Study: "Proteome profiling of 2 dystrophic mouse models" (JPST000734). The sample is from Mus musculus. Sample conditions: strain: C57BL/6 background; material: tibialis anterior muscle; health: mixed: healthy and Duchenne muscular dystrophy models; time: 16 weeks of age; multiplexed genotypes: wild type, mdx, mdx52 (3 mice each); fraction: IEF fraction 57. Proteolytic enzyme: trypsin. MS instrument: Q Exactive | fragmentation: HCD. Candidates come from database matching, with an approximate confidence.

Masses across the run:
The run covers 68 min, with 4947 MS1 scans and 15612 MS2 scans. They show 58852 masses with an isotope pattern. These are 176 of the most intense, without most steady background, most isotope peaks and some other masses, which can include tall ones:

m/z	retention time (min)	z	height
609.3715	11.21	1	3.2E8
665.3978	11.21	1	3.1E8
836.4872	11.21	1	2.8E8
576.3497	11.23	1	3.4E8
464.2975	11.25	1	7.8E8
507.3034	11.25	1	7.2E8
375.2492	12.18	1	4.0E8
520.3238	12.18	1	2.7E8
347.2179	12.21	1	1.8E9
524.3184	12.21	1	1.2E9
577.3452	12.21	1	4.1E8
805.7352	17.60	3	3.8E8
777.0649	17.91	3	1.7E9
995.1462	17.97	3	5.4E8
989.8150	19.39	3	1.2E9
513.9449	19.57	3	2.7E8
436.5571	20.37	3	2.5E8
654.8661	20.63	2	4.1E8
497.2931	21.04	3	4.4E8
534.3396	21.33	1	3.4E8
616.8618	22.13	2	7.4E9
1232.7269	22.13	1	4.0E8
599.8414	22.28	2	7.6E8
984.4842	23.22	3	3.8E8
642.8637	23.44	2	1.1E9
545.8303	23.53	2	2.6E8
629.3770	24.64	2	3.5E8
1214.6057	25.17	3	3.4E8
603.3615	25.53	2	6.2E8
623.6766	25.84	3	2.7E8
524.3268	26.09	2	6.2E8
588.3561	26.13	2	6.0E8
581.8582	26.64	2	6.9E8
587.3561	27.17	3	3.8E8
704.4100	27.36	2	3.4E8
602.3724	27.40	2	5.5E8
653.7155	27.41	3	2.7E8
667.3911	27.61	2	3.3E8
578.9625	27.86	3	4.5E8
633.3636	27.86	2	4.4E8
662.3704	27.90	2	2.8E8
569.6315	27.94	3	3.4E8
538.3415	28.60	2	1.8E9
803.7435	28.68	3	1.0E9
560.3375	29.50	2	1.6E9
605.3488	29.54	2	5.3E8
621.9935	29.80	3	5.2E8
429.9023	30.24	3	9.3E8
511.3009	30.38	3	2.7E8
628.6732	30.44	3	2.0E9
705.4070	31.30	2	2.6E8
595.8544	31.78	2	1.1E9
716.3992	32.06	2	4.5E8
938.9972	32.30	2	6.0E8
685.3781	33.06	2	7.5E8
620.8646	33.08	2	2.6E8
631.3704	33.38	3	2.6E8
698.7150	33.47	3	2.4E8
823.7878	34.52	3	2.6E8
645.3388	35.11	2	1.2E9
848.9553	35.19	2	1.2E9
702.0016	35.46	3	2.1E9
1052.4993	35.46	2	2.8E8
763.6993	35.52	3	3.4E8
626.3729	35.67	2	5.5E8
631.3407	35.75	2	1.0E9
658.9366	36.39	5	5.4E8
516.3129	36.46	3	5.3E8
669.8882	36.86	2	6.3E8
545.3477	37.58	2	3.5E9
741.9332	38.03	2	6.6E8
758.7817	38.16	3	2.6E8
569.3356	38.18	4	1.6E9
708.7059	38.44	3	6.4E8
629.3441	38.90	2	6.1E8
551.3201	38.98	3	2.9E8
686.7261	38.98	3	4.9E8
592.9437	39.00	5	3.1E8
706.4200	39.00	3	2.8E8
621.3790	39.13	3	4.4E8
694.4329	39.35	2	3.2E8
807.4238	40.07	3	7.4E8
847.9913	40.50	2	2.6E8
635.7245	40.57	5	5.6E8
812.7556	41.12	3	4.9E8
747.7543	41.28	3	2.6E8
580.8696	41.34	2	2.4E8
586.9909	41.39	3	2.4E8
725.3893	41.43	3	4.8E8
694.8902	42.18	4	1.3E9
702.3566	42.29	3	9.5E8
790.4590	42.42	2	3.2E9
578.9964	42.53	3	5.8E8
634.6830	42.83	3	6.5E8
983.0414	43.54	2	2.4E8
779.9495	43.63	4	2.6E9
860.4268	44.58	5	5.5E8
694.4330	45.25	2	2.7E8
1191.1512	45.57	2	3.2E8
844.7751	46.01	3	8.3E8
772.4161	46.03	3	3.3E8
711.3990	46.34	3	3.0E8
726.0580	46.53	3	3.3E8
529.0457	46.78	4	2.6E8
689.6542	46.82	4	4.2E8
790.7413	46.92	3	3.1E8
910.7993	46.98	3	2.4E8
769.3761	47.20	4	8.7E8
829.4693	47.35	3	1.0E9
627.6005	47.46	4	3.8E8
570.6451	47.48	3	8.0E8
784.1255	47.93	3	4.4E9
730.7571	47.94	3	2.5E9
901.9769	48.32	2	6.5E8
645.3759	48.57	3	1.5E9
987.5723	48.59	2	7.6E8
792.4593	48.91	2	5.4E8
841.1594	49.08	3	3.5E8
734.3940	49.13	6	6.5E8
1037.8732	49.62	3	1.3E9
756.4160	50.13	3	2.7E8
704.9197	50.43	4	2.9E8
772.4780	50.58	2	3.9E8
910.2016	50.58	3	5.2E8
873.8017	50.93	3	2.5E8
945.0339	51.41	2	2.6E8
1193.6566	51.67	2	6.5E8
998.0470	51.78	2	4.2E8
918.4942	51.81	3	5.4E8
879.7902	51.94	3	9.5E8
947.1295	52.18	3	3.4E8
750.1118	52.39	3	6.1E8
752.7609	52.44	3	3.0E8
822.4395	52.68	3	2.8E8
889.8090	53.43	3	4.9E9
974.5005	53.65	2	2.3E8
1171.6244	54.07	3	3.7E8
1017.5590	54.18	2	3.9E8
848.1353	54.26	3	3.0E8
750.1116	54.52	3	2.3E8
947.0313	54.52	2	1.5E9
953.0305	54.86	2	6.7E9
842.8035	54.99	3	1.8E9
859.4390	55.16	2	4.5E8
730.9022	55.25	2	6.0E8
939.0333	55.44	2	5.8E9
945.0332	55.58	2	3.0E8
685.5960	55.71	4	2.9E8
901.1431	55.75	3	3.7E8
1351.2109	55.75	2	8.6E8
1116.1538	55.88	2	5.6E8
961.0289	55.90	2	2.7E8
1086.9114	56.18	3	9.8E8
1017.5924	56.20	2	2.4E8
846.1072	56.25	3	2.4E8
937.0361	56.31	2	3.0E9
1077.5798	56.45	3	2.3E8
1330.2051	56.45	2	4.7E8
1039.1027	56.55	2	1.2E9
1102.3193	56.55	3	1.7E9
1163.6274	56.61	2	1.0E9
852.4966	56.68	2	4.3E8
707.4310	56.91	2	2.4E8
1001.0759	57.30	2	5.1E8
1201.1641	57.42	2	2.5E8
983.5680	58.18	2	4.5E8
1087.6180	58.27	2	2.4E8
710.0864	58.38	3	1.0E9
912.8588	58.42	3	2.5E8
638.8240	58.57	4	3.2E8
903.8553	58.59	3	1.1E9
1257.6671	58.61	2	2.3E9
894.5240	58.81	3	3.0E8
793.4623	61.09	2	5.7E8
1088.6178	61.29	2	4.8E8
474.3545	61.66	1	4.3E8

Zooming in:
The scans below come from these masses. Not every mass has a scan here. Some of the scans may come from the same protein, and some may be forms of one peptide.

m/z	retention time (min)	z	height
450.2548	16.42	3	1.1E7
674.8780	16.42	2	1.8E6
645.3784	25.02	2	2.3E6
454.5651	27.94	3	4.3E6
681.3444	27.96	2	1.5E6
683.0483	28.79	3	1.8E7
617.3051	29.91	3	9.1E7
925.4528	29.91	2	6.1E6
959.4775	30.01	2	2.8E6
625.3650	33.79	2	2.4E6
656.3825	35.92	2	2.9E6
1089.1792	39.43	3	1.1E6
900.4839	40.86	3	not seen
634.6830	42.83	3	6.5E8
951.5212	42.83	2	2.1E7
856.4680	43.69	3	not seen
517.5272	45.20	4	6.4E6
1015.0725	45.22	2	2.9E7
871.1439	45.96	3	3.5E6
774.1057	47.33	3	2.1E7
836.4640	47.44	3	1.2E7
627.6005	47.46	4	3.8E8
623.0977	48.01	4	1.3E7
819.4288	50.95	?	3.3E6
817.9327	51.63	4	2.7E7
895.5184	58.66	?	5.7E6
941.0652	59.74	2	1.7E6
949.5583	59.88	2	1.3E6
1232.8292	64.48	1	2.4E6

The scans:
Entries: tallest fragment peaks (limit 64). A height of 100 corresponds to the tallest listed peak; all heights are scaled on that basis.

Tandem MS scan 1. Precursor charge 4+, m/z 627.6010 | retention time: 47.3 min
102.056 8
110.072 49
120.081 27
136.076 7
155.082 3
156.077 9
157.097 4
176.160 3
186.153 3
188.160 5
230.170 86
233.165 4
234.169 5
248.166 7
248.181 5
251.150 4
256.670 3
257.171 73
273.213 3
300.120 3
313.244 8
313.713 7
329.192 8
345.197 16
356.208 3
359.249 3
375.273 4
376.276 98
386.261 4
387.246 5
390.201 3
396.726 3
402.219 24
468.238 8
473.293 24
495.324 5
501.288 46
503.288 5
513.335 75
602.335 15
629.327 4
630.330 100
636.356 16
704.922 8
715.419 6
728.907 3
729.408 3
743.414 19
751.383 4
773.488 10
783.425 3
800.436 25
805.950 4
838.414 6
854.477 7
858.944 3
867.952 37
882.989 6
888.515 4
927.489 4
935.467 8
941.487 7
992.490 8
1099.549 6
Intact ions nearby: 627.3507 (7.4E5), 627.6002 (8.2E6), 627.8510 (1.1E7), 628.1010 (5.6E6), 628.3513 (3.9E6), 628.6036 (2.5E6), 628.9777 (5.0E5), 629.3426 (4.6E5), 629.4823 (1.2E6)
Identified fragments: 376.276 = y1 +K(tmt); 513.335 = y2 +H; 257.171 = y2++; 313.713 = y3++ +L; 773.488 = y4 +F; 387.246 = y4++; 888.515 = y5 +D; 704.922 = y7++ +K(tmt)Y; 805.950 = y9++ +SD; 854.477 = y10++ +P; 882.989 = y11++ +G; 345.197 = b1 +(tmt)-D; 402.219 = b2 +G; 501.288 = b3 +V; 630.330 = b4 +E; 743.414 = b5 +L; 800.436 = b6 +G; 1099.549 = b9 +PSD; 728.907 = b10++ +K(tmt); 867.952 = b12++ +YD; 941.487 = b13++ +F; 359.249 = y1-NH3; 495.324 = y2-H2O; 858.944 = b12-H2O++; 473.293 = a3; 602.335 = a4; 715.419 = a5; 155.082 = internal GP; 157.097 = internal GV; 251.150 = internal LH; 300.120 = internal PSD; 636.356 = internal DK(tmt)Y; 751.383 = internal DK(tmt)YD; 783.425 = internal K(tmt)YDF; 935.467 = internal PSDK(tmt)YD; 102.056 = Imm-E; 110.072 = Imm-H; 120.081 = Imm-F; 136.076 = Imm-Y; 230.170 = whole tag; 729.408 = b10++ iso1
Candidate sequences:
#1 (tmt)-DGVELGPSDK(tmt)YDFLHK(tmt), probability 0.99
From: Obscurin (Obscn, A2AAJ9)

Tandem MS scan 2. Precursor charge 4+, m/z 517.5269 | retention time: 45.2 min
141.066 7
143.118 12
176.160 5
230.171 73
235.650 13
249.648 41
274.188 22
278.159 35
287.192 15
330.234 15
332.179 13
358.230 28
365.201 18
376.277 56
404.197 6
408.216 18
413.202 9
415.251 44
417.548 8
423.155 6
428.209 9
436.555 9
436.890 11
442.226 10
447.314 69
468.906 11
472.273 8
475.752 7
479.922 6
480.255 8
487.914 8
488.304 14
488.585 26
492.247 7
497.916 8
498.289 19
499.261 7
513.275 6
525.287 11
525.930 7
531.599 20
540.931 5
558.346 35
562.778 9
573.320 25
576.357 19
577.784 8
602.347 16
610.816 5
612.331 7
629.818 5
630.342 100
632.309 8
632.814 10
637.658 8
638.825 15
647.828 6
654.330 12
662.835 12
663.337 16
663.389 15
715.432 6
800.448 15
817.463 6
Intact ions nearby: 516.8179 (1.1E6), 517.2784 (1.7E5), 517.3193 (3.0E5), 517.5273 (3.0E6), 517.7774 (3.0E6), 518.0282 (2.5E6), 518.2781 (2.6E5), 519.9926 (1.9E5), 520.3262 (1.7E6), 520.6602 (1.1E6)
Identified fragments: 376.277 = y1 +K(tmt); 447.314 = y2 +A; 576.357 = y3 +E; 663.389 = y4 +S; 817.463 = y6 +GP; 577.784 = y9++ +AVE(ca); 662.835 = y11++ +GL; 287.192 = b1 +(tmt)-G; 358.230 = b2 +A; 415.251 = b3 +G; 573.320 = b5 +TG; 630.342 = b6 +G; 800.448 = b8 +LG; 558.346 = y3-H2O; 498.289 = b4-H2O; 612.331 = b6-H2O; 330.234 = a2; 602.347 = a6; 513.275 = prec-NH3++++; 230.171 = whole tag; 663.337 = y11++ iso1
Candidate sequences:
#1 (tmt)-GAGTGGLGLAVEGPSEAK(tmt), carrying a calcium ion in place of two protons (+37.947 Da) at an undetermined site, probability 0.90
From: Filamin-A (Flna, Q8BTM8)

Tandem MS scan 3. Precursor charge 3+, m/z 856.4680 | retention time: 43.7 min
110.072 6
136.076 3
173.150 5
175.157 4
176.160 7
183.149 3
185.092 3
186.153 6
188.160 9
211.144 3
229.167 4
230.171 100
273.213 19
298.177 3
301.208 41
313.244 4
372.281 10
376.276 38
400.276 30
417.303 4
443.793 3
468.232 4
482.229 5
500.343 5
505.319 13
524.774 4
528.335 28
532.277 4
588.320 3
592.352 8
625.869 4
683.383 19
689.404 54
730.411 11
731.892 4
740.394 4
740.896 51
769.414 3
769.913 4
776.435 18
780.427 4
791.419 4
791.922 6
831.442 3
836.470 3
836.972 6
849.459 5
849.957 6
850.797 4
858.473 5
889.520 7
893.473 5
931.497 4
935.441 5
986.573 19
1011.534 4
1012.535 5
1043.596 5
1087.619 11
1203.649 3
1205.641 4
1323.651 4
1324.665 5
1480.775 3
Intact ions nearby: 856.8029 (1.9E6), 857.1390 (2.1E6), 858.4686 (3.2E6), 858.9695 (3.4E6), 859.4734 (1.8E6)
Identified fragments: 376.276 = y1 +K(tmt); 505.319 = y2 +E; 592.352 = y3 +S; 689.404 = y4 +P; 776.435 = y5 +S; 889.520 = y6 +L; 986.573 = y7 +P; 1087.619 = y8 +T; 301.208 = b1 +(tmt)-A; 400.276 = b2 +V; 528.335 = b3 +Q; 730.411 = b4 +W(ox); 893.473 = b5 +Y; 625.869 = b6++ +K(tmt); 683.383 = b7++ +D; 1480.775 = b8 +D; 740.896 = b8++; 791.419 = b9++ +T; 1011.534 = y13-H2O++; 731.892 = b8-H2O++; 931.497 = b12-NH3++; 273.213 = a1; 372.281 = a2; 500.343 = a3; 850.797 = prec-NH3+++; 183.149 = internal PL-CO; 185.092 = internal SP; 211.144 = internal PL; 298.177 = internal PLS; 588.320 = internal K(tmt)DD; 136.076 = Imm-Y; 230.171 = whole tag; 791.922 = b9++ iso1
Candidate sequences:
#1 (tmt)-AVQW(ox)YK(tmt)DDTPLSPSEK(tmt), probability 0.75
#2 anything else, probability 0.25
From: Obscurin (Obscn, A2AAJ9), if the peptide is right

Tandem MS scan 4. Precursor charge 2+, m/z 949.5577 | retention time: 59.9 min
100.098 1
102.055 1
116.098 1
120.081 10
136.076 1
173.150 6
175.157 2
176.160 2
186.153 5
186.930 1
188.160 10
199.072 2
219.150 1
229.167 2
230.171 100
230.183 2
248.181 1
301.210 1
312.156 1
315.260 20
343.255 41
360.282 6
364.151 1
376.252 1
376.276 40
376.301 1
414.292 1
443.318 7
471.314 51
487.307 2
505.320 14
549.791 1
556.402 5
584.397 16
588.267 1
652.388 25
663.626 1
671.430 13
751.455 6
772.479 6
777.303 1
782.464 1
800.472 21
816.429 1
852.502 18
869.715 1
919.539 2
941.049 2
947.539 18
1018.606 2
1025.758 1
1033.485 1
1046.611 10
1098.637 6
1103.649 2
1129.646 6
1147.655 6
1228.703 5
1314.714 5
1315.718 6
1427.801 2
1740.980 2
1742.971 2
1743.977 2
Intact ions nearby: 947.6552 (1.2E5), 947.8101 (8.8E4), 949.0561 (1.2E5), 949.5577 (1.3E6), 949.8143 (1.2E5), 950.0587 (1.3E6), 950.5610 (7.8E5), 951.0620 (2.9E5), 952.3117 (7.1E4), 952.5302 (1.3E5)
Identified fragments: 376.276 = y1 +K(tmt); 505.320 = y2 +E; 652.388 = y3 +F; 751.455 = y4 +V; 852.502 = y5 +T; 1098.637 = y7 +FV; 1314.714 = y9 +SE; 1427.801 = y10 +L; 343.255 = b1 +(tmt)-L; 471.314 = b2 +Q; 584.397 = b3 +L; 671.430 = b4 +S; 800.472 = b5 +E; 947.539 = b6 +F; 1046.611 = b7 +V; 1147.655 = b8 +T; 487.307 = y2-H2O; 782.464 = b5-H2O; 1129.646 = b8-H2O; 315.260 = a1; 443.318 = a2; 556.402 = a3; 772.479 = a5; 941.049 = prec-NH3++; 364.151 = internal SEF; 102.055 = Imm-E; 120.081 = Imm-F; 230.171 = whole tag; 1315.718 = y9 iso1
Candidate sequences:
#1 (tmt)-LQLSEFVTVFEK(tmt), probability 0.99
From: Triacylglycerol hydrolase DDHD2 (Ddhd2, Q80Y98)

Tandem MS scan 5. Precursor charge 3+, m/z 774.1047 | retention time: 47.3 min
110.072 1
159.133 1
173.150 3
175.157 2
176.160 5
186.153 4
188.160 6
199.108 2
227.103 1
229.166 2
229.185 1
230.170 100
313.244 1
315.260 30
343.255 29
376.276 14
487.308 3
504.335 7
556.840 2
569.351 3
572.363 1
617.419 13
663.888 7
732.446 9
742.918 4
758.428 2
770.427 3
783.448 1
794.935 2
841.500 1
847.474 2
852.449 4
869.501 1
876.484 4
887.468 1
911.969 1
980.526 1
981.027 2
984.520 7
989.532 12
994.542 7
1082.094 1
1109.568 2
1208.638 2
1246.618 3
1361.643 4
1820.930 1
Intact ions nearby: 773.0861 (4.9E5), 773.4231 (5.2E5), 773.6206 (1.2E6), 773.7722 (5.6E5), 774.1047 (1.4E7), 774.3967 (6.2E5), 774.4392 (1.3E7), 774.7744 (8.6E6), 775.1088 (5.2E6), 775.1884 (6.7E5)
Identified fragments: 376.276 = y1 +K(tmt); 504.335 = y2 +Q; 617.419 = y3 +I; 732.446 = y4 +D; 847.474 = y5 +D; 994.542 = y6 +F; 1109.568 = y7 +D; 1208.638 = y8 +V; 783.448 = y9++ +K(tmt); 876.484 = y11++ +GE; 989.532 = y13++ +PE; 343.255 = b1 +(tmt)-I; 569.351 = b3 +PE; 556.840 = b6++ +GEK(tmt); 663.888 = b8++ +VD; 794.935 = b10++ +FD; 852.449 = b11++ +D; 487.308 = y2-NH3; 980.526 = y13-H2O++; 981.027 = y13-NH3++; 315.260 = a1; 199.108 = internal PE-CO; 227.103 = internal PE; 572.363 = internal K(tmt)VD; 770.427 = internal PEGEK(tmt); 230.170 = whole tag
Candidate sequences:
#1 (tmt)-IPEGEK(tmt)VDFDDIQK(tmt), probability 0.99
From: Troponin T, fast skeletal muscle (Tnnt3, Q9QZ47)

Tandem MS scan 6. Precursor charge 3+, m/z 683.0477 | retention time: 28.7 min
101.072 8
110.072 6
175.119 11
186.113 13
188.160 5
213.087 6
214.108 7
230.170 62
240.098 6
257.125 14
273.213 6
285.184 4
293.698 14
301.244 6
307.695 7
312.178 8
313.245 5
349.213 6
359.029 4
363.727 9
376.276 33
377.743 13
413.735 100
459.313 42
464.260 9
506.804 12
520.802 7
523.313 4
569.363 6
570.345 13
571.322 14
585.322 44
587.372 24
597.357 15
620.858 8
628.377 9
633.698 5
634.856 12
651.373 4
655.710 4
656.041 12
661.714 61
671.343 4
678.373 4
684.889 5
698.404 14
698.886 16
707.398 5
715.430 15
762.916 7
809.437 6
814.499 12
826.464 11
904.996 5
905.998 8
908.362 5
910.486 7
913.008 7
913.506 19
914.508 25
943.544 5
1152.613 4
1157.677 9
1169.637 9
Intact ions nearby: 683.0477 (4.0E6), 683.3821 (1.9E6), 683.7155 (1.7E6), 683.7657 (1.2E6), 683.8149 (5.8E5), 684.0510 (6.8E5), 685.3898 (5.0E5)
Identified fragments: 376.276 = y1 +K(tmt); 523.313 = y2 +M(ox); 651.373 = y3 +Q; 307.695 = b2++ +(tmt)-RK(succ); 826.464 = b4 +PD; 413.735 = b4++; 464.260 = b5++ +T; 520.802 = b6++ +I; 1169.637 = b7 +E; 585.322 = b7++; 634.856 = b8++ +V; 698.886 = b9++ +Q; 762.916 = b10++ +Q; 459.313 = y2-CH4SO; 587.372 = y3-CH4SO; 715.430 = y4-CH4SO; 814.499 = y5-CH4SO; 943.544 = y6-CH4SO; 1157.677 = y8-CH4SO; 597.357 = b2-NH3; 809.437 = b4-NH3; 910.486 = b5-NH3; 1152.613 = b7-NH3; 661.714 = prec-CH4SO+++; 101.072 = Imm-Q; 230.170 = whole tag
Candidate sequences:
#1 (tmt)-RK(succ)PDTIEVQQM(ox)K(tmt), probability 0.85
#2 anything else, probability 0.15
From: Radixin (Rdx, P26043) (or a close relative)

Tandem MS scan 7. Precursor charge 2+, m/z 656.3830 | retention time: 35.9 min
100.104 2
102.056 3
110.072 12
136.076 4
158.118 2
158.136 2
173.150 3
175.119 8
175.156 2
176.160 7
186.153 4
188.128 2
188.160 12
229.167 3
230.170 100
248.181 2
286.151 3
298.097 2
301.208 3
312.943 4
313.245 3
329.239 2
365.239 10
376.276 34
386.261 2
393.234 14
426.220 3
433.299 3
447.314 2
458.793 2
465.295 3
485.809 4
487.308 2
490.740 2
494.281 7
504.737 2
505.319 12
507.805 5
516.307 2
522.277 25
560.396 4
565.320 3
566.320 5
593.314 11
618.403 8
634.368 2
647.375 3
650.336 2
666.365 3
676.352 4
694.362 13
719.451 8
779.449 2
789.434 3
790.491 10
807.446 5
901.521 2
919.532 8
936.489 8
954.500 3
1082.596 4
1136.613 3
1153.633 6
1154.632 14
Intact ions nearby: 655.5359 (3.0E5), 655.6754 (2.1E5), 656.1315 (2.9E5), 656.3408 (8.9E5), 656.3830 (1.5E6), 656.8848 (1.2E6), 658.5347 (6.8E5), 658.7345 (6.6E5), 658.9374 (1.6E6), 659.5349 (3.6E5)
Identified fragments: 376.276 = y1 +K(tmt); 505.319 = y2 +E; 618.403 = y3 +L; 719.451 = y4 +T; 790.491 = y5 +A; 919.532 = y6 +E; 393.234 = b1 +(tmt)-Y; 522.277 = b2 +E; 593.314 = b3 +A; 694.362 = b4 +T; 807.446 = b5 +L; 936.489 = b6 +E; 487.308 = y2-H2O; 901.521 = y6-H2O; 676.352 = b4-H2O; 789.434 = b5-H2O; 365.239 = a1; 494.281 = a2; 565.320 = a3; 666.365 = a4; 779.449 = a5; 647.375 = prec-H2O++; 102.056 = Imm-E; 136.076 = Imm-Y; 230.170 = whole tag
Candidate sequences:
#1 (tmt)-YEATLEK(tmt), probability 0.99
From: Albumin (Alb, P07724)

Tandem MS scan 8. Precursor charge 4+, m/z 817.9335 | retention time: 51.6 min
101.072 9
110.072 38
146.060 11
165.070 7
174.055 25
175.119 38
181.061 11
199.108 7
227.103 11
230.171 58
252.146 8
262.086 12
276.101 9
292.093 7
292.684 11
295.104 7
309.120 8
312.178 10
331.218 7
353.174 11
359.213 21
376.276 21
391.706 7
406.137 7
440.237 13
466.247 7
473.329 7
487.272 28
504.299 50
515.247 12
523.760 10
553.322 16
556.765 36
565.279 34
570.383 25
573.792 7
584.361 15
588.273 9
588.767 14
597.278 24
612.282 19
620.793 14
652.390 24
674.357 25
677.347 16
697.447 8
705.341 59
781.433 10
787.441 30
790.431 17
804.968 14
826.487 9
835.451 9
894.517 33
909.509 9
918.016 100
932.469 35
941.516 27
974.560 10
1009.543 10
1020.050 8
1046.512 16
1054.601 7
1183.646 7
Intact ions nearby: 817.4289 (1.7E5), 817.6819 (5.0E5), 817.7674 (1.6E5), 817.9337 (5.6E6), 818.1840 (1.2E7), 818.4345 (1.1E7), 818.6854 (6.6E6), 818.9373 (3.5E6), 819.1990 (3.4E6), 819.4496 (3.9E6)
Identified fragments: 175.119 = y1 +R; 312.178 = y2 +H; 440.237 = y3 +Q; 553.322 = y4 +I; 652.390 = y5 +V; 781.433 = y6 +E; 894.517 = y7 +L; 1009.543 = y8 +D; 804.968 = y11++ +K(tmt)LE; 918.016 = y13++ +PE; 974.560 = y14++ +I; 359.213 = b1 +(tmt)-E; 487.272 = b2 +Q; 705.341 = b3 +W(diox); 932.469 = b5 +LN; 1046.512 = b6 +N; 909.509 = y13-NH3++; 331.218 = a1; 677.347 = a3; 199.108 = internal PE-CO; 227.103 = internal PE; 262.086 = internal NM(ox); 276.101 = internal M(ox)Q; 584.361 = internal PEK(tmt); 697.447 = internal IPEK(tmt); 826.487 = internal PEK(tmt)LE; 941.516 = internal PEK(tmt)LED; 101.072 = Imm-Q; 110.072 = Imm-H; 230.171 = whole tag
Candidate sequences:
#1 (tmt)-EQW(diox)LNNM(ox)QIPEK(tmt)LEDLEVIQHR, probability 0.90
From: Spectrin beta chain, non-erythrocytic 1 (Sptbn1, Q62261)

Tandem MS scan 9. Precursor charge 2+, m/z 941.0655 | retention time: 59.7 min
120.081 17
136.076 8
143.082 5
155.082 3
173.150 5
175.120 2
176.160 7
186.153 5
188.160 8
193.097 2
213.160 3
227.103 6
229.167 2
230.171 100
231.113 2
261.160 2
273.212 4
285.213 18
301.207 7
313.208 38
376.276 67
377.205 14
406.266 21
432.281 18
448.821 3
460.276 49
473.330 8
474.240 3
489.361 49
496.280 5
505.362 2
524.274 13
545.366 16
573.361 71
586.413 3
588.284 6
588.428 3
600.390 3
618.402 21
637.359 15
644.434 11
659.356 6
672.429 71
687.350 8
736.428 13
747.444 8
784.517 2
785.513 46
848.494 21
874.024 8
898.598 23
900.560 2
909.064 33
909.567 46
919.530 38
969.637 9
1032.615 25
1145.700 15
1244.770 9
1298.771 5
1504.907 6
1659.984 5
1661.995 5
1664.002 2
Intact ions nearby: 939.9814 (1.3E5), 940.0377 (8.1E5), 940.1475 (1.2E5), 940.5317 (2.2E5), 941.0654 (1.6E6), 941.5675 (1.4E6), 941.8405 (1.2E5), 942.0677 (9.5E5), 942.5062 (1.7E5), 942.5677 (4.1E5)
Identified fragments: 376.276 = y1 +K(tmt); 489.361 = y2 +L; 618.402 = y3 +E; 747.444 = y4 +E; 848.494 = y5 +T; 919.530 = y6 +A; 1032.615 = y7 +I; 1145.700 = y8 +L; 1244.770 = y9 +V; 377.205 = b1 +(tmt)-M(ox); 524.274 = b2 +F; 637.359 = b3 +L; 736.428 = b4 +V; 600.390 = y3-H2O; 460.276 = b2-CH4SO; 573.361 = b3-CH4SO; 672.429 = b4-CH4SO; 785.513 = b5-CH4SO; 898.598 = b6-CH4SO; 969.637 = b7-CH4SO; 496.280 = a2; 909.064 = prec-CH4SO++; 213.160 = internal LV; 261.160 = internal FL; 120.081 = Imm-F; 230.171 = whole tag; 909.567 = prec-CH4SO++ iso1
Candidate sequences:
#1 (tmt)-M(ox)FLVLIATEELK(tmt), probability 0.99
From: Isoform 2 of Twinfilin-2 (Twf2, Q9Z0P5-2)

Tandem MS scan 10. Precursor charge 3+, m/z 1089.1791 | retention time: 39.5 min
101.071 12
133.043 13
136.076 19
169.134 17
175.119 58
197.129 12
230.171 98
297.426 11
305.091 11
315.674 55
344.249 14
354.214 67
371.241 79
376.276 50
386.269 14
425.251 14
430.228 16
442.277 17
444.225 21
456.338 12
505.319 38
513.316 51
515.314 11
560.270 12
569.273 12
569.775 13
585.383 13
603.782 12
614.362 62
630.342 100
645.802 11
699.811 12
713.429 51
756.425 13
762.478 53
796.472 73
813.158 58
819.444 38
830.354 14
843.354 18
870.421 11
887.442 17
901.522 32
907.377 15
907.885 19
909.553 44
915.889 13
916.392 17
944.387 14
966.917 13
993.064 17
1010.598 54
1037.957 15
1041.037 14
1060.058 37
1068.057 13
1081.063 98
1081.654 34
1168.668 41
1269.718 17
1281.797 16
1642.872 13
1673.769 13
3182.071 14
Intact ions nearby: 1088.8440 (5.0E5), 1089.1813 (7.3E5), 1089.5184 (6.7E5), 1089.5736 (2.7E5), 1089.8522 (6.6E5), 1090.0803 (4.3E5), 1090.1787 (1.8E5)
Identified fragments: 175.119 = y1 +R; 371.241 = y3 +PV; 442.277 = y4 +A; 513.316 = y5 +A; 614.362 = y6 +T; 713.429 = y7 +V; 386.269 = b1 +(tmt)-R; 515.314 = b2 +E; 630.342 = b3 +D; 315.674 = b3++; 887.442 = b6 +AGE; 444.225 = b6++; 569.273 = b8++ +YS; 699.811 = b10++ +C(cam)T; 915.889 = b14++; 354.214 = y3-NH3; 425.251 = y4-NH3; 796.472 = y8-CH4SO; 909.553 = y9-CH4SO; 1010.598 = y10-CH4SO; 1168.668 = y12-CH4SO; 1269.718 = y13-CH4SO; 1642.872 = y17-CH4SO; 870.421 = b6-NH3; 560.270 = b8-H2O++; 907.377 = b14-NH3++; 305.091 = internal C(cam)GS; 101.071 = Imm-Q; 133.043 = Imm-C(cam); 136.076 = Imm-Y; 230.171 = whole tag; 569.775 = b8++ iso1; 907.885 = b14-NH3++ iso1; 916.392 = b14++ iso1
Candidate sequences:
#1 (tmt)-REDAGEYSC(cam)TC(cam)GSQTTSATLM(ox)VTAAPVR as its M+1 isotope, probability 0.90
From: Obscurin (Obscn, A2AAJ9)

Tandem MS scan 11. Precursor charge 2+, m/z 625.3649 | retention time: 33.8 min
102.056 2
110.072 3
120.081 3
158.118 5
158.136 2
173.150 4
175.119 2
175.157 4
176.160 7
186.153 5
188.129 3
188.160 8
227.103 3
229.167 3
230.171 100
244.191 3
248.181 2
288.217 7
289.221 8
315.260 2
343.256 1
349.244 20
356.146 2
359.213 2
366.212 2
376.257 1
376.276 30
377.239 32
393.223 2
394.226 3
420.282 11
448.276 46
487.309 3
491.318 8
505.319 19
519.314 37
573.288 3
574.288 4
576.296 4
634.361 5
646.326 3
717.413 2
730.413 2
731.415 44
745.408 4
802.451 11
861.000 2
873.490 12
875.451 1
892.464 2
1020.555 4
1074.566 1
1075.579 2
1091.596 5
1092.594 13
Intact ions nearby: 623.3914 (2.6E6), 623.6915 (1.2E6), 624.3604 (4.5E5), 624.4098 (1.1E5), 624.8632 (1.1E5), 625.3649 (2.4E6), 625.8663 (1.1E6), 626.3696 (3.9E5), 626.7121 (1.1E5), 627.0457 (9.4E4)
Identified fragments: 376.276 = y1 +K(tmt); 505.319 = y2 +E; 634.361 = y3 +E; 731.415 = y4 +P; 366.212 = y4++; 802.451 = y5 +A; 873.490 = y6 +A; 377.239 = b1 +(tmt)-F; 448.276 = b2 +A; 519.314 = b3 +A; 745.408 = b5 +PE; 487.309 = y2-H2O; 349.244 = a1; 420.282 = a2; 491.318 = a3; 717.413 = a5; 227.103 = internal PE; 356.146 = internal PEE; 102.056 = Imm-E; 120.081 = Imm-F; 230.171 = whole tag
Candidate sequences:
#1 (tmt)-FAAPEEK(tmt), probability 0.99
From: TELO2-interacting protein 2 (Tti2, Q8BGV4)

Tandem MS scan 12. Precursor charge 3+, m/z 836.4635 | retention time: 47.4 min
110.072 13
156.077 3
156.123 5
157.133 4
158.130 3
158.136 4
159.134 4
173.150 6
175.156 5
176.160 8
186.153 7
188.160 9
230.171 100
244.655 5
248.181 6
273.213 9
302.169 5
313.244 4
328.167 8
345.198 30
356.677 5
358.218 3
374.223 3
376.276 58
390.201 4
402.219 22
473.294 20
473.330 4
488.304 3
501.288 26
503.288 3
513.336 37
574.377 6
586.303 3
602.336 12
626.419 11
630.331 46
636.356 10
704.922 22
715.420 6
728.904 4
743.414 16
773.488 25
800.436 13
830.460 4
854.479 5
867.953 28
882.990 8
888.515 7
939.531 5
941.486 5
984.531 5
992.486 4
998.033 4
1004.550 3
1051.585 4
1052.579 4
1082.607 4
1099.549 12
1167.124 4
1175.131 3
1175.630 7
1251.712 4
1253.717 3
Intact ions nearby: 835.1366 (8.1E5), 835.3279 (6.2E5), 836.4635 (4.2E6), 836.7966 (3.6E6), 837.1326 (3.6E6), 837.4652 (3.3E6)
The same neutral mass as scan 1, in a different charge state and at about the same time. The peaks in common include that scan's b13++, y1, y2, y4, y5, y7++, y10++ and y11++.
Identified fragments: 376.276 = y1 +K(tmt); 513.336 = y2 +H; 626.419 = y3 +L; 773.488 = y4 +F; 888.515 = y5 +D; 1051.585 = y6 +Y; 704.922 = y7++ +K(tmt); 854.479 = y10++ +PSD; 882.990 = y11++ +G; 939.531 = y12++ +L; 345.198 = b1 +(tmt)-D; 402.219 = b2 +G; 501.288 = b3 +V; 630.331 = b4 +E; 743.414 = b5 +L; 800.436 = b6 +G; 1099.549 = b9 +PSD; 728.904 = b10++ +K(tmt); 867.953 = b12++ +YD; 941.486 = b13++ +F; 998.033 = b14++ +L; 374.223 = a2; 473.294 = a3; 602.336 = a4; 715.420 = a5; 830.460 = prec-H2O+++; 636.356 = internal DK(tmt)Y; 110.072 = Imm-H; 230.171 = whole tag; 1052.579 = y6 iso1
Candidate sequences:
#1 (tmt)-DGVELGPSDK(tmt)YDFLHK(tmt), probability 0.99
From: Obscurin (Obscn, A2AAJ9)

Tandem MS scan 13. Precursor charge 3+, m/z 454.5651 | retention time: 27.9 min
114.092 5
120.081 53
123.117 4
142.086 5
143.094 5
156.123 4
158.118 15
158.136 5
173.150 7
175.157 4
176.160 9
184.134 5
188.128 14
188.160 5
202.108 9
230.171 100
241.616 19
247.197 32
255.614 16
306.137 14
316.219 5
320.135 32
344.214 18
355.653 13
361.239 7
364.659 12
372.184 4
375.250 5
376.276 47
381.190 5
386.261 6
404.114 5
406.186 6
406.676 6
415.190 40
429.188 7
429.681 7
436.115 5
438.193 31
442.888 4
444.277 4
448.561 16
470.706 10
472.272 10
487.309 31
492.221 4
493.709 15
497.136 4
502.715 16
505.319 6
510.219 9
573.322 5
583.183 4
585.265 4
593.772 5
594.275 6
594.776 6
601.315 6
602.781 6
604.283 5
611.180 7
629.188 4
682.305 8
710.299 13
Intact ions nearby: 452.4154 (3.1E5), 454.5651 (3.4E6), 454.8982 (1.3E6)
Identified fragments: no ion series assigned
Candidate sequences: none found

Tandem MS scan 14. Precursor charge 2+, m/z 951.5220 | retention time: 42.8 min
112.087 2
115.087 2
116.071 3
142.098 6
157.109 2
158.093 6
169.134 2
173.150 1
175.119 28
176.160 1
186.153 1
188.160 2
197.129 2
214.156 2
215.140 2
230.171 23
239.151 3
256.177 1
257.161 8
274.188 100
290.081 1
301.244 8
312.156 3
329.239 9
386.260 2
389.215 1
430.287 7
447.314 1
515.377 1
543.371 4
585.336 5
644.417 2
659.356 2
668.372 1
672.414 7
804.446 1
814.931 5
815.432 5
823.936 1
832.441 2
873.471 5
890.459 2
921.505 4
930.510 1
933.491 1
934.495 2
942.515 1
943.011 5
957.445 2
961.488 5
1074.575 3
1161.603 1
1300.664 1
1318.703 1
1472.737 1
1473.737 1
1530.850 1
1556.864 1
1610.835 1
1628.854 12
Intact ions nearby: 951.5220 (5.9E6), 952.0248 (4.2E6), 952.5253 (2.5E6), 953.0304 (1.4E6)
Identified fragments: 175.119 = y1 +R; 274.188 = y2 +V; 389.215 = y3 +D; 585.336 = y5 +PV; 329.239 = b1 +(tmt)-V; 430.287 = b2 +T; 543.371 = b3 +L; 672.414 = b4 +E; 832.441 = b5 +C(cam); 961.488 = b6 +E; 1074.575 = b7 +L; 1161.603 = b8 +S; 659.356 = b9++ +R; 1628.854 = b12 +PVD; 814.931 = b12++; 157.109 = y1-H2O; 158.093 = y1-NH3; 256.177 = y2-H2O; 257.161 = y2-NH3; 1610.835 = b12-H2O; 301.244 = a1; 515.377 = a3; 644.417 = a4; 804.446 = a5; 933.491 = a6; 942.515 = prec-H2O++; 943.011 = prec-NH3++; 169.134 = internal PV-CO; 197.129 = internal PV; 215.140 = internal TL; 290.081 = internal EC(cam); 312.156 = internal PVD; 112.087 = Imm-R-NH3; 230.171 = whole tag; 815.432 = b12++ iso1
Candidate sequences:
#1 (tmt)-VTLEC(cam)ELSRPVDVR, probability 0.99
From: Obscurin (Obscn, A2AAJ9)

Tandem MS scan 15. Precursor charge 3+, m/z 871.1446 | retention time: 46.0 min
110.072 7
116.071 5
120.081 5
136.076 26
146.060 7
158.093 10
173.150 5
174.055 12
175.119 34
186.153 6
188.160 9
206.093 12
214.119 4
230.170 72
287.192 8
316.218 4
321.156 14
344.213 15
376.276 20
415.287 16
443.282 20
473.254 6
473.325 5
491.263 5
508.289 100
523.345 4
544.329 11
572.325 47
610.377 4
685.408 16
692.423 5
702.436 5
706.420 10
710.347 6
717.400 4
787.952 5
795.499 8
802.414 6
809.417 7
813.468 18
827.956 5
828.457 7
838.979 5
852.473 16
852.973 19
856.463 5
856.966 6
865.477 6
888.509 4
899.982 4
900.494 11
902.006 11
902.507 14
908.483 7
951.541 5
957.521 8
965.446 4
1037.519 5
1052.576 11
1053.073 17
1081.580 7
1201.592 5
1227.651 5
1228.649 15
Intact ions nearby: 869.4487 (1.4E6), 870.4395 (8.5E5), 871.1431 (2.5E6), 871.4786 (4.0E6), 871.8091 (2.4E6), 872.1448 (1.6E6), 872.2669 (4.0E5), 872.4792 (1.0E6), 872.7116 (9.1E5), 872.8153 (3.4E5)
Identified fragments: 175.119 = y1 +R; 508.289 = y4 +GLY; 710.347 = y6 +SD; 809.417 = y7 +V; 908.483 = y8 +V; 1037.519 = y9 +E; 827.956 = y12++ +PK(tmt)Y; 856.463 = y13++ +G; 899.982 = y14++ +S; 287.192 = b1 +(tmt)-G; 344.213 = b2 +G; 443.282 = b3 +V; 572.325 = b4 +E; 685.408 = b5 +L; 813.468 = b6 +Q; 900.494 = b7 +S; 957.521 = b8 +G; 706.420 = b10++ +PK(tmt); 787.952 = b11++ +Y; 852.473 = b12++ +E; 902.006 = b13++ +V; 951.541 = b14++ +V; 1052.576 = b16++ +SD; 158.093 = y1-NH3; 321.156 = y2-NH3; 491.263 = y4-NH3; 316.218 = a2; 415.287 = a3; 544.329 = a4; 136.076 = Imm-Y; 230.170 = whole tag; 828.457 = y12++ iso1; 852.973 = b12++ iso1; 856.966 = y13++ iso1; 902.507 = b13++ iso1; 1053.073 = b16++ iso1
Candidate sequences:
#1 (tmt)-GGVELQSGPK(tmt)YEVVSDGLYR, probability 0.99
From: Obscurin (Obscn, A2AAJ9)

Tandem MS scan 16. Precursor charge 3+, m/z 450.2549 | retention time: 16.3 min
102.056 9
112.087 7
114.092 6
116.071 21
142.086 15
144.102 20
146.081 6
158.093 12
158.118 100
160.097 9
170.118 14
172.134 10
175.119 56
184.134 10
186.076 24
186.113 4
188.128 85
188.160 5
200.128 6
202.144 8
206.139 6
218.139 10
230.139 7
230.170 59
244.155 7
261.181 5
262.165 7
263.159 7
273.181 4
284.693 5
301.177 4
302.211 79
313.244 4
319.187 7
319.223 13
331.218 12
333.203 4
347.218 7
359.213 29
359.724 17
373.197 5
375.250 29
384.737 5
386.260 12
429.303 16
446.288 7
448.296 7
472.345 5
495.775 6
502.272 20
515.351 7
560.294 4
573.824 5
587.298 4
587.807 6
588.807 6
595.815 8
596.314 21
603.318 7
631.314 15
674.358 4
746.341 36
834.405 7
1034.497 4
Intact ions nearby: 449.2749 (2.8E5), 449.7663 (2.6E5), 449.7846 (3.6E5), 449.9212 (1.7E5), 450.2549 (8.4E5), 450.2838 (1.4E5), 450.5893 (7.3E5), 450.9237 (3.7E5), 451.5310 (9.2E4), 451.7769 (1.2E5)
Identified fragments: 175.119 = y1 +R; 302.211 = y3++ +AK(tmt); 359.724 = y4++ +D; 495.775 = y6++ +E(me)E; 359.213 = b1 +(tmt)-E; 502.272 = b2 +E(me); 631.314 = b3 +E; 746.341 = b4 +D; 158.093 = y1-NH3; 515.351 = y2-NH3; 331.218 = a1; 603.318 = a3; 102.056 = Imm-E; 112.087 = Imm-R-NH3; 230.170 = whole tag
Candidate sequences:
#1 (tmt)-EE(me)EDAK(tmt)R, probability 0.90
From: Troponin T, fast skeletal muscle (Tnnt3, Q9QZ47)

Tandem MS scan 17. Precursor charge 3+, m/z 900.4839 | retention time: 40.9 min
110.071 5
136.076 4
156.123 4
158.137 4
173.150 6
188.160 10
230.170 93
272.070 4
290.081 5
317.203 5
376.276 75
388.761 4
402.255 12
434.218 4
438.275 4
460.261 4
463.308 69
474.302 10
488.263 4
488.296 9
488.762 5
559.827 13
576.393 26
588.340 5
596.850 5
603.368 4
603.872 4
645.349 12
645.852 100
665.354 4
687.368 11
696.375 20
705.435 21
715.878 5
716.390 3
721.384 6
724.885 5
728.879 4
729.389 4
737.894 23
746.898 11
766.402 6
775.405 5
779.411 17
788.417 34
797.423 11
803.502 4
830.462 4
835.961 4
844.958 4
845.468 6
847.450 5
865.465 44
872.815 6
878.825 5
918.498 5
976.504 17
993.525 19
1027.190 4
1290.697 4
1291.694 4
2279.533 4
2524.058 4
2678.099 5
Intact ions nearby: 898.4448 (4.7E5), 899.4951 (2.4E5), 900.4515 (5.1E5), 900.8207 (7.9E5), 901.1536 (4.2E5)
Identified fragments: 376.276 = y1 +K(tmt); 463.308 = y2 +S; 576.393 = y3 +L; 705.435 = y4 +E; 865.465 = y5 +C(cam); 993.525 = y6 +Q; 317.203 = b1 +(tmt)-S; 803.502 = b3 +K(tmt)E; 402.255 = b3++; 488.296 = b5++ +AT; 559.827 = b6++ +E(me); 588.340 = b7++ +G; 1290.697 = b8 +D; 645.852 = b8++; 696.375 = b9++ +T; 746.898 = b10++ +T; 797.423 = b11++ +T; 847.450 = y5-H2O; 976.504 = y6-NH3; 488.263 = y6-H2O++; 687.368 = b9-H2O++; 737.894 = b10-H2O++; 788.417 = b11-H2O++; 844.958 = b12-H2O++; 272.070 = internal C(cam)E-H2O; 290.081 = internal C(cam)E; 230.170 = whole tag; 488.762 = y6-H2O++ iso1; 1291.694 = b8 iso1
Candidate sequences:
#1 (tmt)-SK(tmt)EATE(me)GDTTTLQC(cam)ELSK(tmt), probability 0.90
From: Obscurin (Obscn, A2AAJ9)

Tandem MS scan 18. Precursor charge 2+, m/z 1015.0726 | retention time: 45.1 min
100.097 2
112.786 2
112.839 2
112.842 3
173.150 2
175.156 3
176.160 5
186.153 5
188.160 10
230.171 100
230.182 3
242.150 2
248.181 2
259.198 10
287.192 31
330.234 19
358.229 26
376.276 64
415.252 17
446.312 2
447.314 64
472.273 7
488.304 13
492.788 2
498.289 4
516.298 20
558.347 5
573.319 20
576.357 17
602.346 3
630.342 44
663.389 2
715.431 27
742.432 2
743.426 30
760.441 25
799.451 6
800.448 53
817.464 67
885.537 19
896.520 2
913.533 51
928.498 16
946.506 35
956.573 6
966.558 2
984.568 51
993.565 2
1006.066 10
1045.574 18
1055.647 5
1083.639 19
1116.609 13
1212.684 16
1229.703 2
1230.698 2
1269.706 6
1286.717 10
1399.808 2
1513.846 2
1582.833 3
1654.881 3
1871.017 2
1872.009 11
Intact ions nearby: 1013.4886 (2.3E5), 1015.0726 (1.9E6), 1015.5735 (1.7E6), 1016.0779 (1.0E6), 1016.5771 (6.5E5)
Relative to scan 2, this peptide measures about 37.95 Da lighter. Recurring here: that scan's b5, b6, b8, y1, y2, y3, y4 and y6.
Identified fragments: 376.276 = y1 +K(tmt); 447.314 = y2 +A; 576.357 = y3 +E; 663.389 = y4 +S; 760.441 = y5 +P; 817.464 = y6 +G; 946.506 = y7 +E; 1045.574 = y8 +V; 1116.609 = y9 +A; 1229.703 = y10 +L; 1286.717 = y11 +G; 1399.808 = y12 +L; 1513.846 = y14 +GG; 287.192 = b1 +(tmt)-G; 358.229 = b2 +A; 415.252 = b3 +G; 516.298 = b4 +T; 573.319 = b5 +G; 630.342 = b6 +G; 743.426 = b7 +L; 800.448 = b8 +G; 913.533 = b9 +L; 984.568 = b10 +A; 1083.639 = b11 +V; 1212.684 = b12 +E; 1269.706 = b13 +G; 1582.833 = b16 +PSE; 558.347 = y3-H2O; 742.432 = y5-H2O; 799.451 = y6-H2O; 928.498 = y7-H2O; 1654.881 = y16-NH3; 498.289 = b4-H2O; 966.558 = b10-H2O; 259.198 = a1; 330.234 = a2; 488.304 = a4; 602.346 = a6; 715.431 = a7; 885.537 = a9; 956.573 = a10; 1055.647 = a11; 1006.066 = prec-H2O++; 242.150 = internal GLA; 230.171 = whole tag; 1230.698 = y10 iso1
Candidate sequences:
#1 (tmt)-GAGTGGLGLAVEGPSEAK(tmt), probability 0.99
From: Filamin-A (Flna, Q8BTM8)

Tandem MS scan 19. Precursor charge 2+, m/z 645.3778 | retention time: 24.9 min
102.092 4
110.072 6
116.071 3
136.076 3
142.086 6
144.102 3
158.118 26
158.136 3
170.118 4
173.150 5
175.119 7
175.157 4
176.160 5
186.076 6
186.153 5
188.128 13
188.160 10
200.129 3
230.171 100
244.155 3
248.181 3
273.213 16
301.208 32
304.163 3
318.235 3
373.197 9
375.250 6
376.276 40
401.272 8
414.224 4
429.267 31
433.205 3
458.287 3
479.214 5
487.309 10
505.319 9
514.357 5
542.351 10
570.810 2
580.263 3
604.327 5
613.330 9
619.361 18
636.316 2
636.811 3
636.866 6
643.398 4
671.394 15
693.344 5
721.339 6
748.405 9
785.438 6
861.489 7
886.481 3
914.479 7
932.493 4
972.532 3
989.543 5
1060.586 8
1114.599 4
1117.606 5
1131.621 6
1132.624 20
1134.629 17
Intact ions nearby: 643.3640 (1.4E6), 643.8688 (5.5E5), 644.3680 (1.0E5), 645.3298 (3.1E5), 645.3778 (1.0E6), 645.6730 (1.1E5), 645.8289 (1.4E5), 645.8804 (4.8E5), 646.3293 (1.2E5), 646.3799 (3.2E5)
Identified fragments: 376.276 = y1 +K(tmt); 505.319 = y2 +E; 619.361 = y3 +N; 748.405 = y4 +E; 861.489 = y5 +L; 989.543 = y6 +Q; 301.208 = b1 +(tmt)-A; 429.267 = b2 +Q; 542.351 = b3 +L; 671.394 = b4 +E; 785.438 = b5 +N; 914.479 = b6 +E; 487.309 = y2-H2O; 273.213 = a1; 401.272 = a2; 514.357 = a3; 643.398 = a4; 886.481 = a6; 636.866 = prec-NH3++; 230.171 = whole tag
Candidate sequences:
#1 (tmt)-AQLENEK(tmt), probability 0.99
From: Radixin (Rdx, P26043) (or a close relative)

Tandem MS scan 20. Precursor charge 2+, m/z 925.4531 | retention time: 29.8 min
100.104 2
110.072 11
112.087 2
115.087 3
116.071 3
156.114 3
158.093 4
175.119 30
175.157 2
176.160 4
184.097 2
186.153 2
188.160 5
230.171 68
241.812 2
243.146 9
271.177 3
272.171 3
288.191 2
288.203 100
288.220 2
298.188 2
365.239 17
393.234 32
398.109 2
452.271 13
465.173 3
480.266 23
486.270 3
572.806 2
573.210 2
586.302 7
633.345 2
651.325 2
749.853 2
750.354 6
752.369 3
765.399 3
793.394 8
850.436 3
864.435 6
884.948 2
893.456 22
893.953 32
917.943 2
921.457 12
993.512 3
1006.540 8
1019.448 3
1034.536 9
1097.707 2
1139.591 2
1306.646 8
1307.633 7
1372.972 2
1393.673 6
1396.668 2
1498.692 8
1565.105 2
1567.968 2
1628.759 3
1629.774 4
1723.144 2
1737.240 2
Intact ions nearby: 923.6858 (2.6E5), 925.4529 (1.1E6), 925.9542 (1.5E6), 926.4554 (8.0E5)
Identified fragments: 175.119 = y1 +R; 288.203 = y2 +I; 393.234 = b1 +(tmt)-Y; 480.266 = b2 +S; 793.394 = b5 +PSE; 864.435 = b6 +A; 921.457 = b7 +G; 1034.536 = b8 +L; 586.302 = b9++ +H; 158.093 = y1-NH3; 271.177 = y2-NH3; 486.270 = y4-CH4SO; 752.369 = y6-CH4SO; 993.512 = y9-CH4SO; 1306.646 = y12-CH4SO; 1393.673 = y13-CH4SO; 365.239 = a1; 452.271 = a2; 765.399 = a5; 893.456 = a7; 1006.540 = a8; 110.072 = Imm-H; 112.087 = Imm-R-NH3; 230.171 = whole tag
Candidate sequences:
#1 (tmt)-YSPSEAGLHEM(ox)DIR, probability 0.99
From: Filamin-A (Flna, Q8BTM8)

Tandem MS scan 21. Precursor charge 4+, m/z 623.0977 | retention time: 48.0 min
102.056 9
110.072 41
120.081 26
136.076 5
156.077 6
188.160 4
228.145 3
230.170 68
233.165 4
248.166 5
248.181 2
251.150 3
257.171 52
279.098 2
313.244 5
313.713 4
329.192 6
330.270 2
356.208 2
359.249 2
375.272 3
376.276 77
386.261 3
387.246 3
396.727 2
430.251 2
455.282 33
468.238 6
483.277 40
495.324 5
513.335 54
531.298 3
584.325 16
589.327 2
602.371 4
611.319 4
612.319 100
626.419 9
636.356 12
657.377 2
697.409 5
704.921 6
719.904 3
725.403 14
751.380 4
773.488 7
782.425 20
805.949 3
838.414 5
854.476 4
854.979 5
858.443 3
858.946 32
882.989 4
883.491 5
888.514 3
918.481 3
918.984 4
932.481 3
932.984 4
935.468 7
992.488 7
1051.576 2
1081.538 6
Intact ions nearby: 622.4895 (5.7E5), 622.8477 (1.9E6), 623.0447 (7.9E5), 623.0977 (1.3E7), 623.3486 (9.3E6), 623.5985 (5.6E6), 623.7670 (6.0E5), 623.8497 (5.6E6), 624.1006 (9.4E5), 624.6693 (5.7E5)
Relative to scan 12, this peptide measures about 18.01 Da lighter. Recurring here: that scan's y2, y3, y4, y5, y6, y7++, y10++ and y11++. Moved by the same mass: that scan's b3 to 483.277, b4 to 612.319, b5 to 725.403, b6 to 782.425, b9 to 1081.538.
Identified fragments: 376.276 = y1 +K(tmt); 513.335 = y2 +H; 257.171 = y2++; 626.419 = y3 +L; 313.713 = y3++; 773.488 = y4 +F; 387.246 = y4++; 888.514 = y5 +D; 1051.576 = y6 +Y; 704.921 = y7++ +K(tmt); 805.949 = y9++ +SD; 854.476 = y10++ +P; 882.989 = y11++ +G; 483.277 = b3 +(tmt)-D(-h2o)GV; 612.319 = b4 +E; 725.403 = b5 +L; 782.425 = b6 +G; 1081.538 = b9 +PSD; 719.904 = b10++ +K(tmt); 858.946 = b12++ +YD; 932.481 = b13++ +F; 359.249 = y1-NH3; 495.324 = y2-H2O; 455.282 = a3; 584.325 = a4; 697.409 = a5; 251.150 = internal LH; 279.098 = internal YD; 636.356 = internal DK(tmt)Y; 657.377 = internal PSDK(tmt); 751.380 = internal DK(tmt)YD; 935.468 = internal PSDK(tmt)YD; 102.056 = Imm-E; 110.072 = Imm-H; 120.081 = Imm-F; 136.076 = Imm-Y; 230.170 = whole tag; 854.979 = y10++ iso1; 883.491 = y11++ iso1; 932.984 = b13++ iso1
Candidate sequences:
#1 (tmt)-D(-h2o)GVELGPSDK(tmt)YDFLHK(tmt), probability 0.85
#2 anything else, probability 0.15
From: Obscurin (Obscn, A2AAJ9)

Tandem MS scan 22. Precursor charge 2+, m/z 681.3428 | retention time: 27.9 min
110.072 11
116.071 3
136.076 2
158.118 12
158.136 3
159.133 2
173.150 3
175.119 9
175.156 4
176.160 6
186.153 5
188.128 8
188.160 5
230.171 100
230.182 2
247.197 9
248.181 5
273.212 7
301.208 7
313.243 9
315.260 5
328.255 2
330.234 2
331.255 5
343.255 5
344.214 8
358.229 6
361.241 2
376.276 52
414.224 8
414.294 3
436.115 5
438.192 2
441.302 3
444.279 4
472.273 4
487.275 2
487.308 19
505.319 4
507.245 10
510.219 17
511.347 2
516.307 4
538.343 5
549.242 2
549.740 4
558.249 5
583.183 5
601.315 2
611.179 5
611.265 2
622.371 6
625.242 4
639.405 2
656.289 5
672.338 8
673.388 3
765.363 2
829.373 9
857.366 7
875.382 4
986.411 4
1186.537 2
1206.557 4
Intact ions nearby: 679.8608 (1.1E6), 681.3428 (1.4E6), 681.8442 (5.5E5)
Identified fragments: 376.276 = y1 +K(tmt); 505.319 = y2 +E; 344.214 = b1 +(tmt)-N; 472.273 = b2 +Q; 857.366 = b5 +E(ca)AF; 986.411 = b6 +E; 487.308 = y2-H2O; 444.279 = a2; 611.265 = a3; 829.373 = a5; 672.338 = prec-H2O++; 230.171 = whole tag
Candidate sequences:
#1 (tmt)-NQEAFEK(tmt), carrying a calcium ion in place of two protons (+37.947 Da) at an undetermined site, probability 0.90
From: Obscurin (Obscn, A2AAJ9)

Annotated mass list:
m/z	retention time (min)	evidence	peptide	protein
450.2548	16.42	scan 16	(tmt)-EE(me)EDAK(tmt)R	Tnnt3
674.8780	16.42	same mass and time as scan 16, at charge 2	(tmt)-EE(me)EDAK(tmt)R	Tnnt3
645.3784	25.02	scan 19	(tmt)-AQLENEK(tmt)	Rdx (or a close relative)
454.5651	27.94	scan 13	unknown	-
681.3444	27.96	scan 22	(tmt)-NQEAFEK(tmt) with a calcium ion in place of two protons (+37.947 Da) (unlocalised)	Obscn
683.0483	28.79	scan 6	(tmt)-RK(succ)PDTIEVQQM(ox)K(tmt)	Rdx (or a close relative)
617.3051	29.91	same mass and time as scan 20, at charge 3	(tmt)-YSPSEAGLHEM(ox)DIR	Flna
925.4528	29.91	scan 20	(tmt)-YSPSEAGLHEM(ox)DIR	Flna
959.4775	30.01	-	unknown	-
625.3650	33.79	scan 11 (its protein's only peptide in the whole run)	(tmt)-FAAPEEK(tmt)	Tti2 (rests on one peptide)
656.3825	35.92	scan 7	(tmt)-YEATLEK(tmt)	Alb
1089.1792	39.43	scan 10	(tmt)-REDAGEYSC(cam)TC(cam)GSQTTSATLM(ox)VTAAPVR as its M+1 isotope	Obscn
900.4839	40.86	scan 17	(tmt)-SK(tmt)EATE(me)GDTTTLQC(cam)ELSK(tmt)	Obscn
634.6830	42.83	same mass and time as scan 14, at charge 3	(tmt)-VTLEC(cam)ELSRPVDVR	Obscn
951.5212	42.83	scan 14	(tmt)-VTLEC(cam)ELSRPVDVR	Obscn
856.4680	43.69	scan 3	(tmt)-AVQW(ox)YK(tmt)DDTPLSPSEK(tmt) (uncertain)	Obscn, if the peptide is right
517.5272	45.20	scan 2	(tmt)-GAGTGGLGLAVEGPSEAK(tmt) with a calcium ion in place of two protons (+37.947 Da); the site is not settled	Flna
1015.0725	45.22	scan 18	(tmt)-GAGTGGLGLAVEGPSEAK(tmt)	Flna
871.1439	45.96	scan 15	(tmt)-GGVELQSGPK(tmt)YEVVSDGLYR	Obscn
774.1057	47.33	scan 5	(tmt)-IPEGEK(tmt)VDFDDIQK(tmt)	Tnnt3
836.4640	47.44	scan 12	(tmt)-DGVELGPSDK(tmt)YDFLHK(tmt)	Obscn
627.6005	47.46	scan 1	(tmt)-DGVELGPSDK(tmt)YDFLHK(tmt)	Obscn
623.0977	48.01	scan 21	(tmt)-D(-h2o)GVELGPSDK(tmt)YDFLHK(tmt)	Obscn
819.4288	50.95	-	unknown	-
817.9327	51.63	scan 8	(tmt)-EQW(diox)LNNM(ox)QIPEK(tmt)LEDLEVIQHR	Sptbn1
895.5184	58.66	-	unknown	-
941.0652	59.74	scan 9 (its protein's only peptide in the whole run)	(tmt)-M(ox)FLVLIATEELK(tmt)	Twf2 (rests on one peptide)
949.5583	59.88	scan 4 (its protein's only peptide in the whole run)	(tmt)-LQLSEFVTVFEK(tmt)	Ddhd2 (rests on one peptide)
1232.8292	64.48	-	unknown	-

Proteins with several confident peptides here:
- Scans 1, 10, 12, 14, 15, 17, 21 and 22: 6 peptides of Obscurin (Obscn, A2AAJ9). These scans cover residues 2616-2629, 2757-2776, 3114-3129, 3802-3819, 4898-4925 and 6723-6729 of its 8886 residues. Scan 3 may belong here too.
- Scans 2, 18 and 20: 2 peptides of Filamin-A (Flna, Q8BTM8). These scans cover residues 1382-1399 and 1832-1845 of its 2647 residues.
- Scans 5 and 16: 2 peptides of Troponin T, fast skeletal muscle (Tnnt3, Q9QZ47). These scans cover residues 62-75 and 143-149 of its 272 residues.
- Scans 6 and 19: 2 peptides of Radixin (Rdx, P26043). These scans cover residues 295-306 and 321-327 of its 583 residues. Each could also come from a close relative.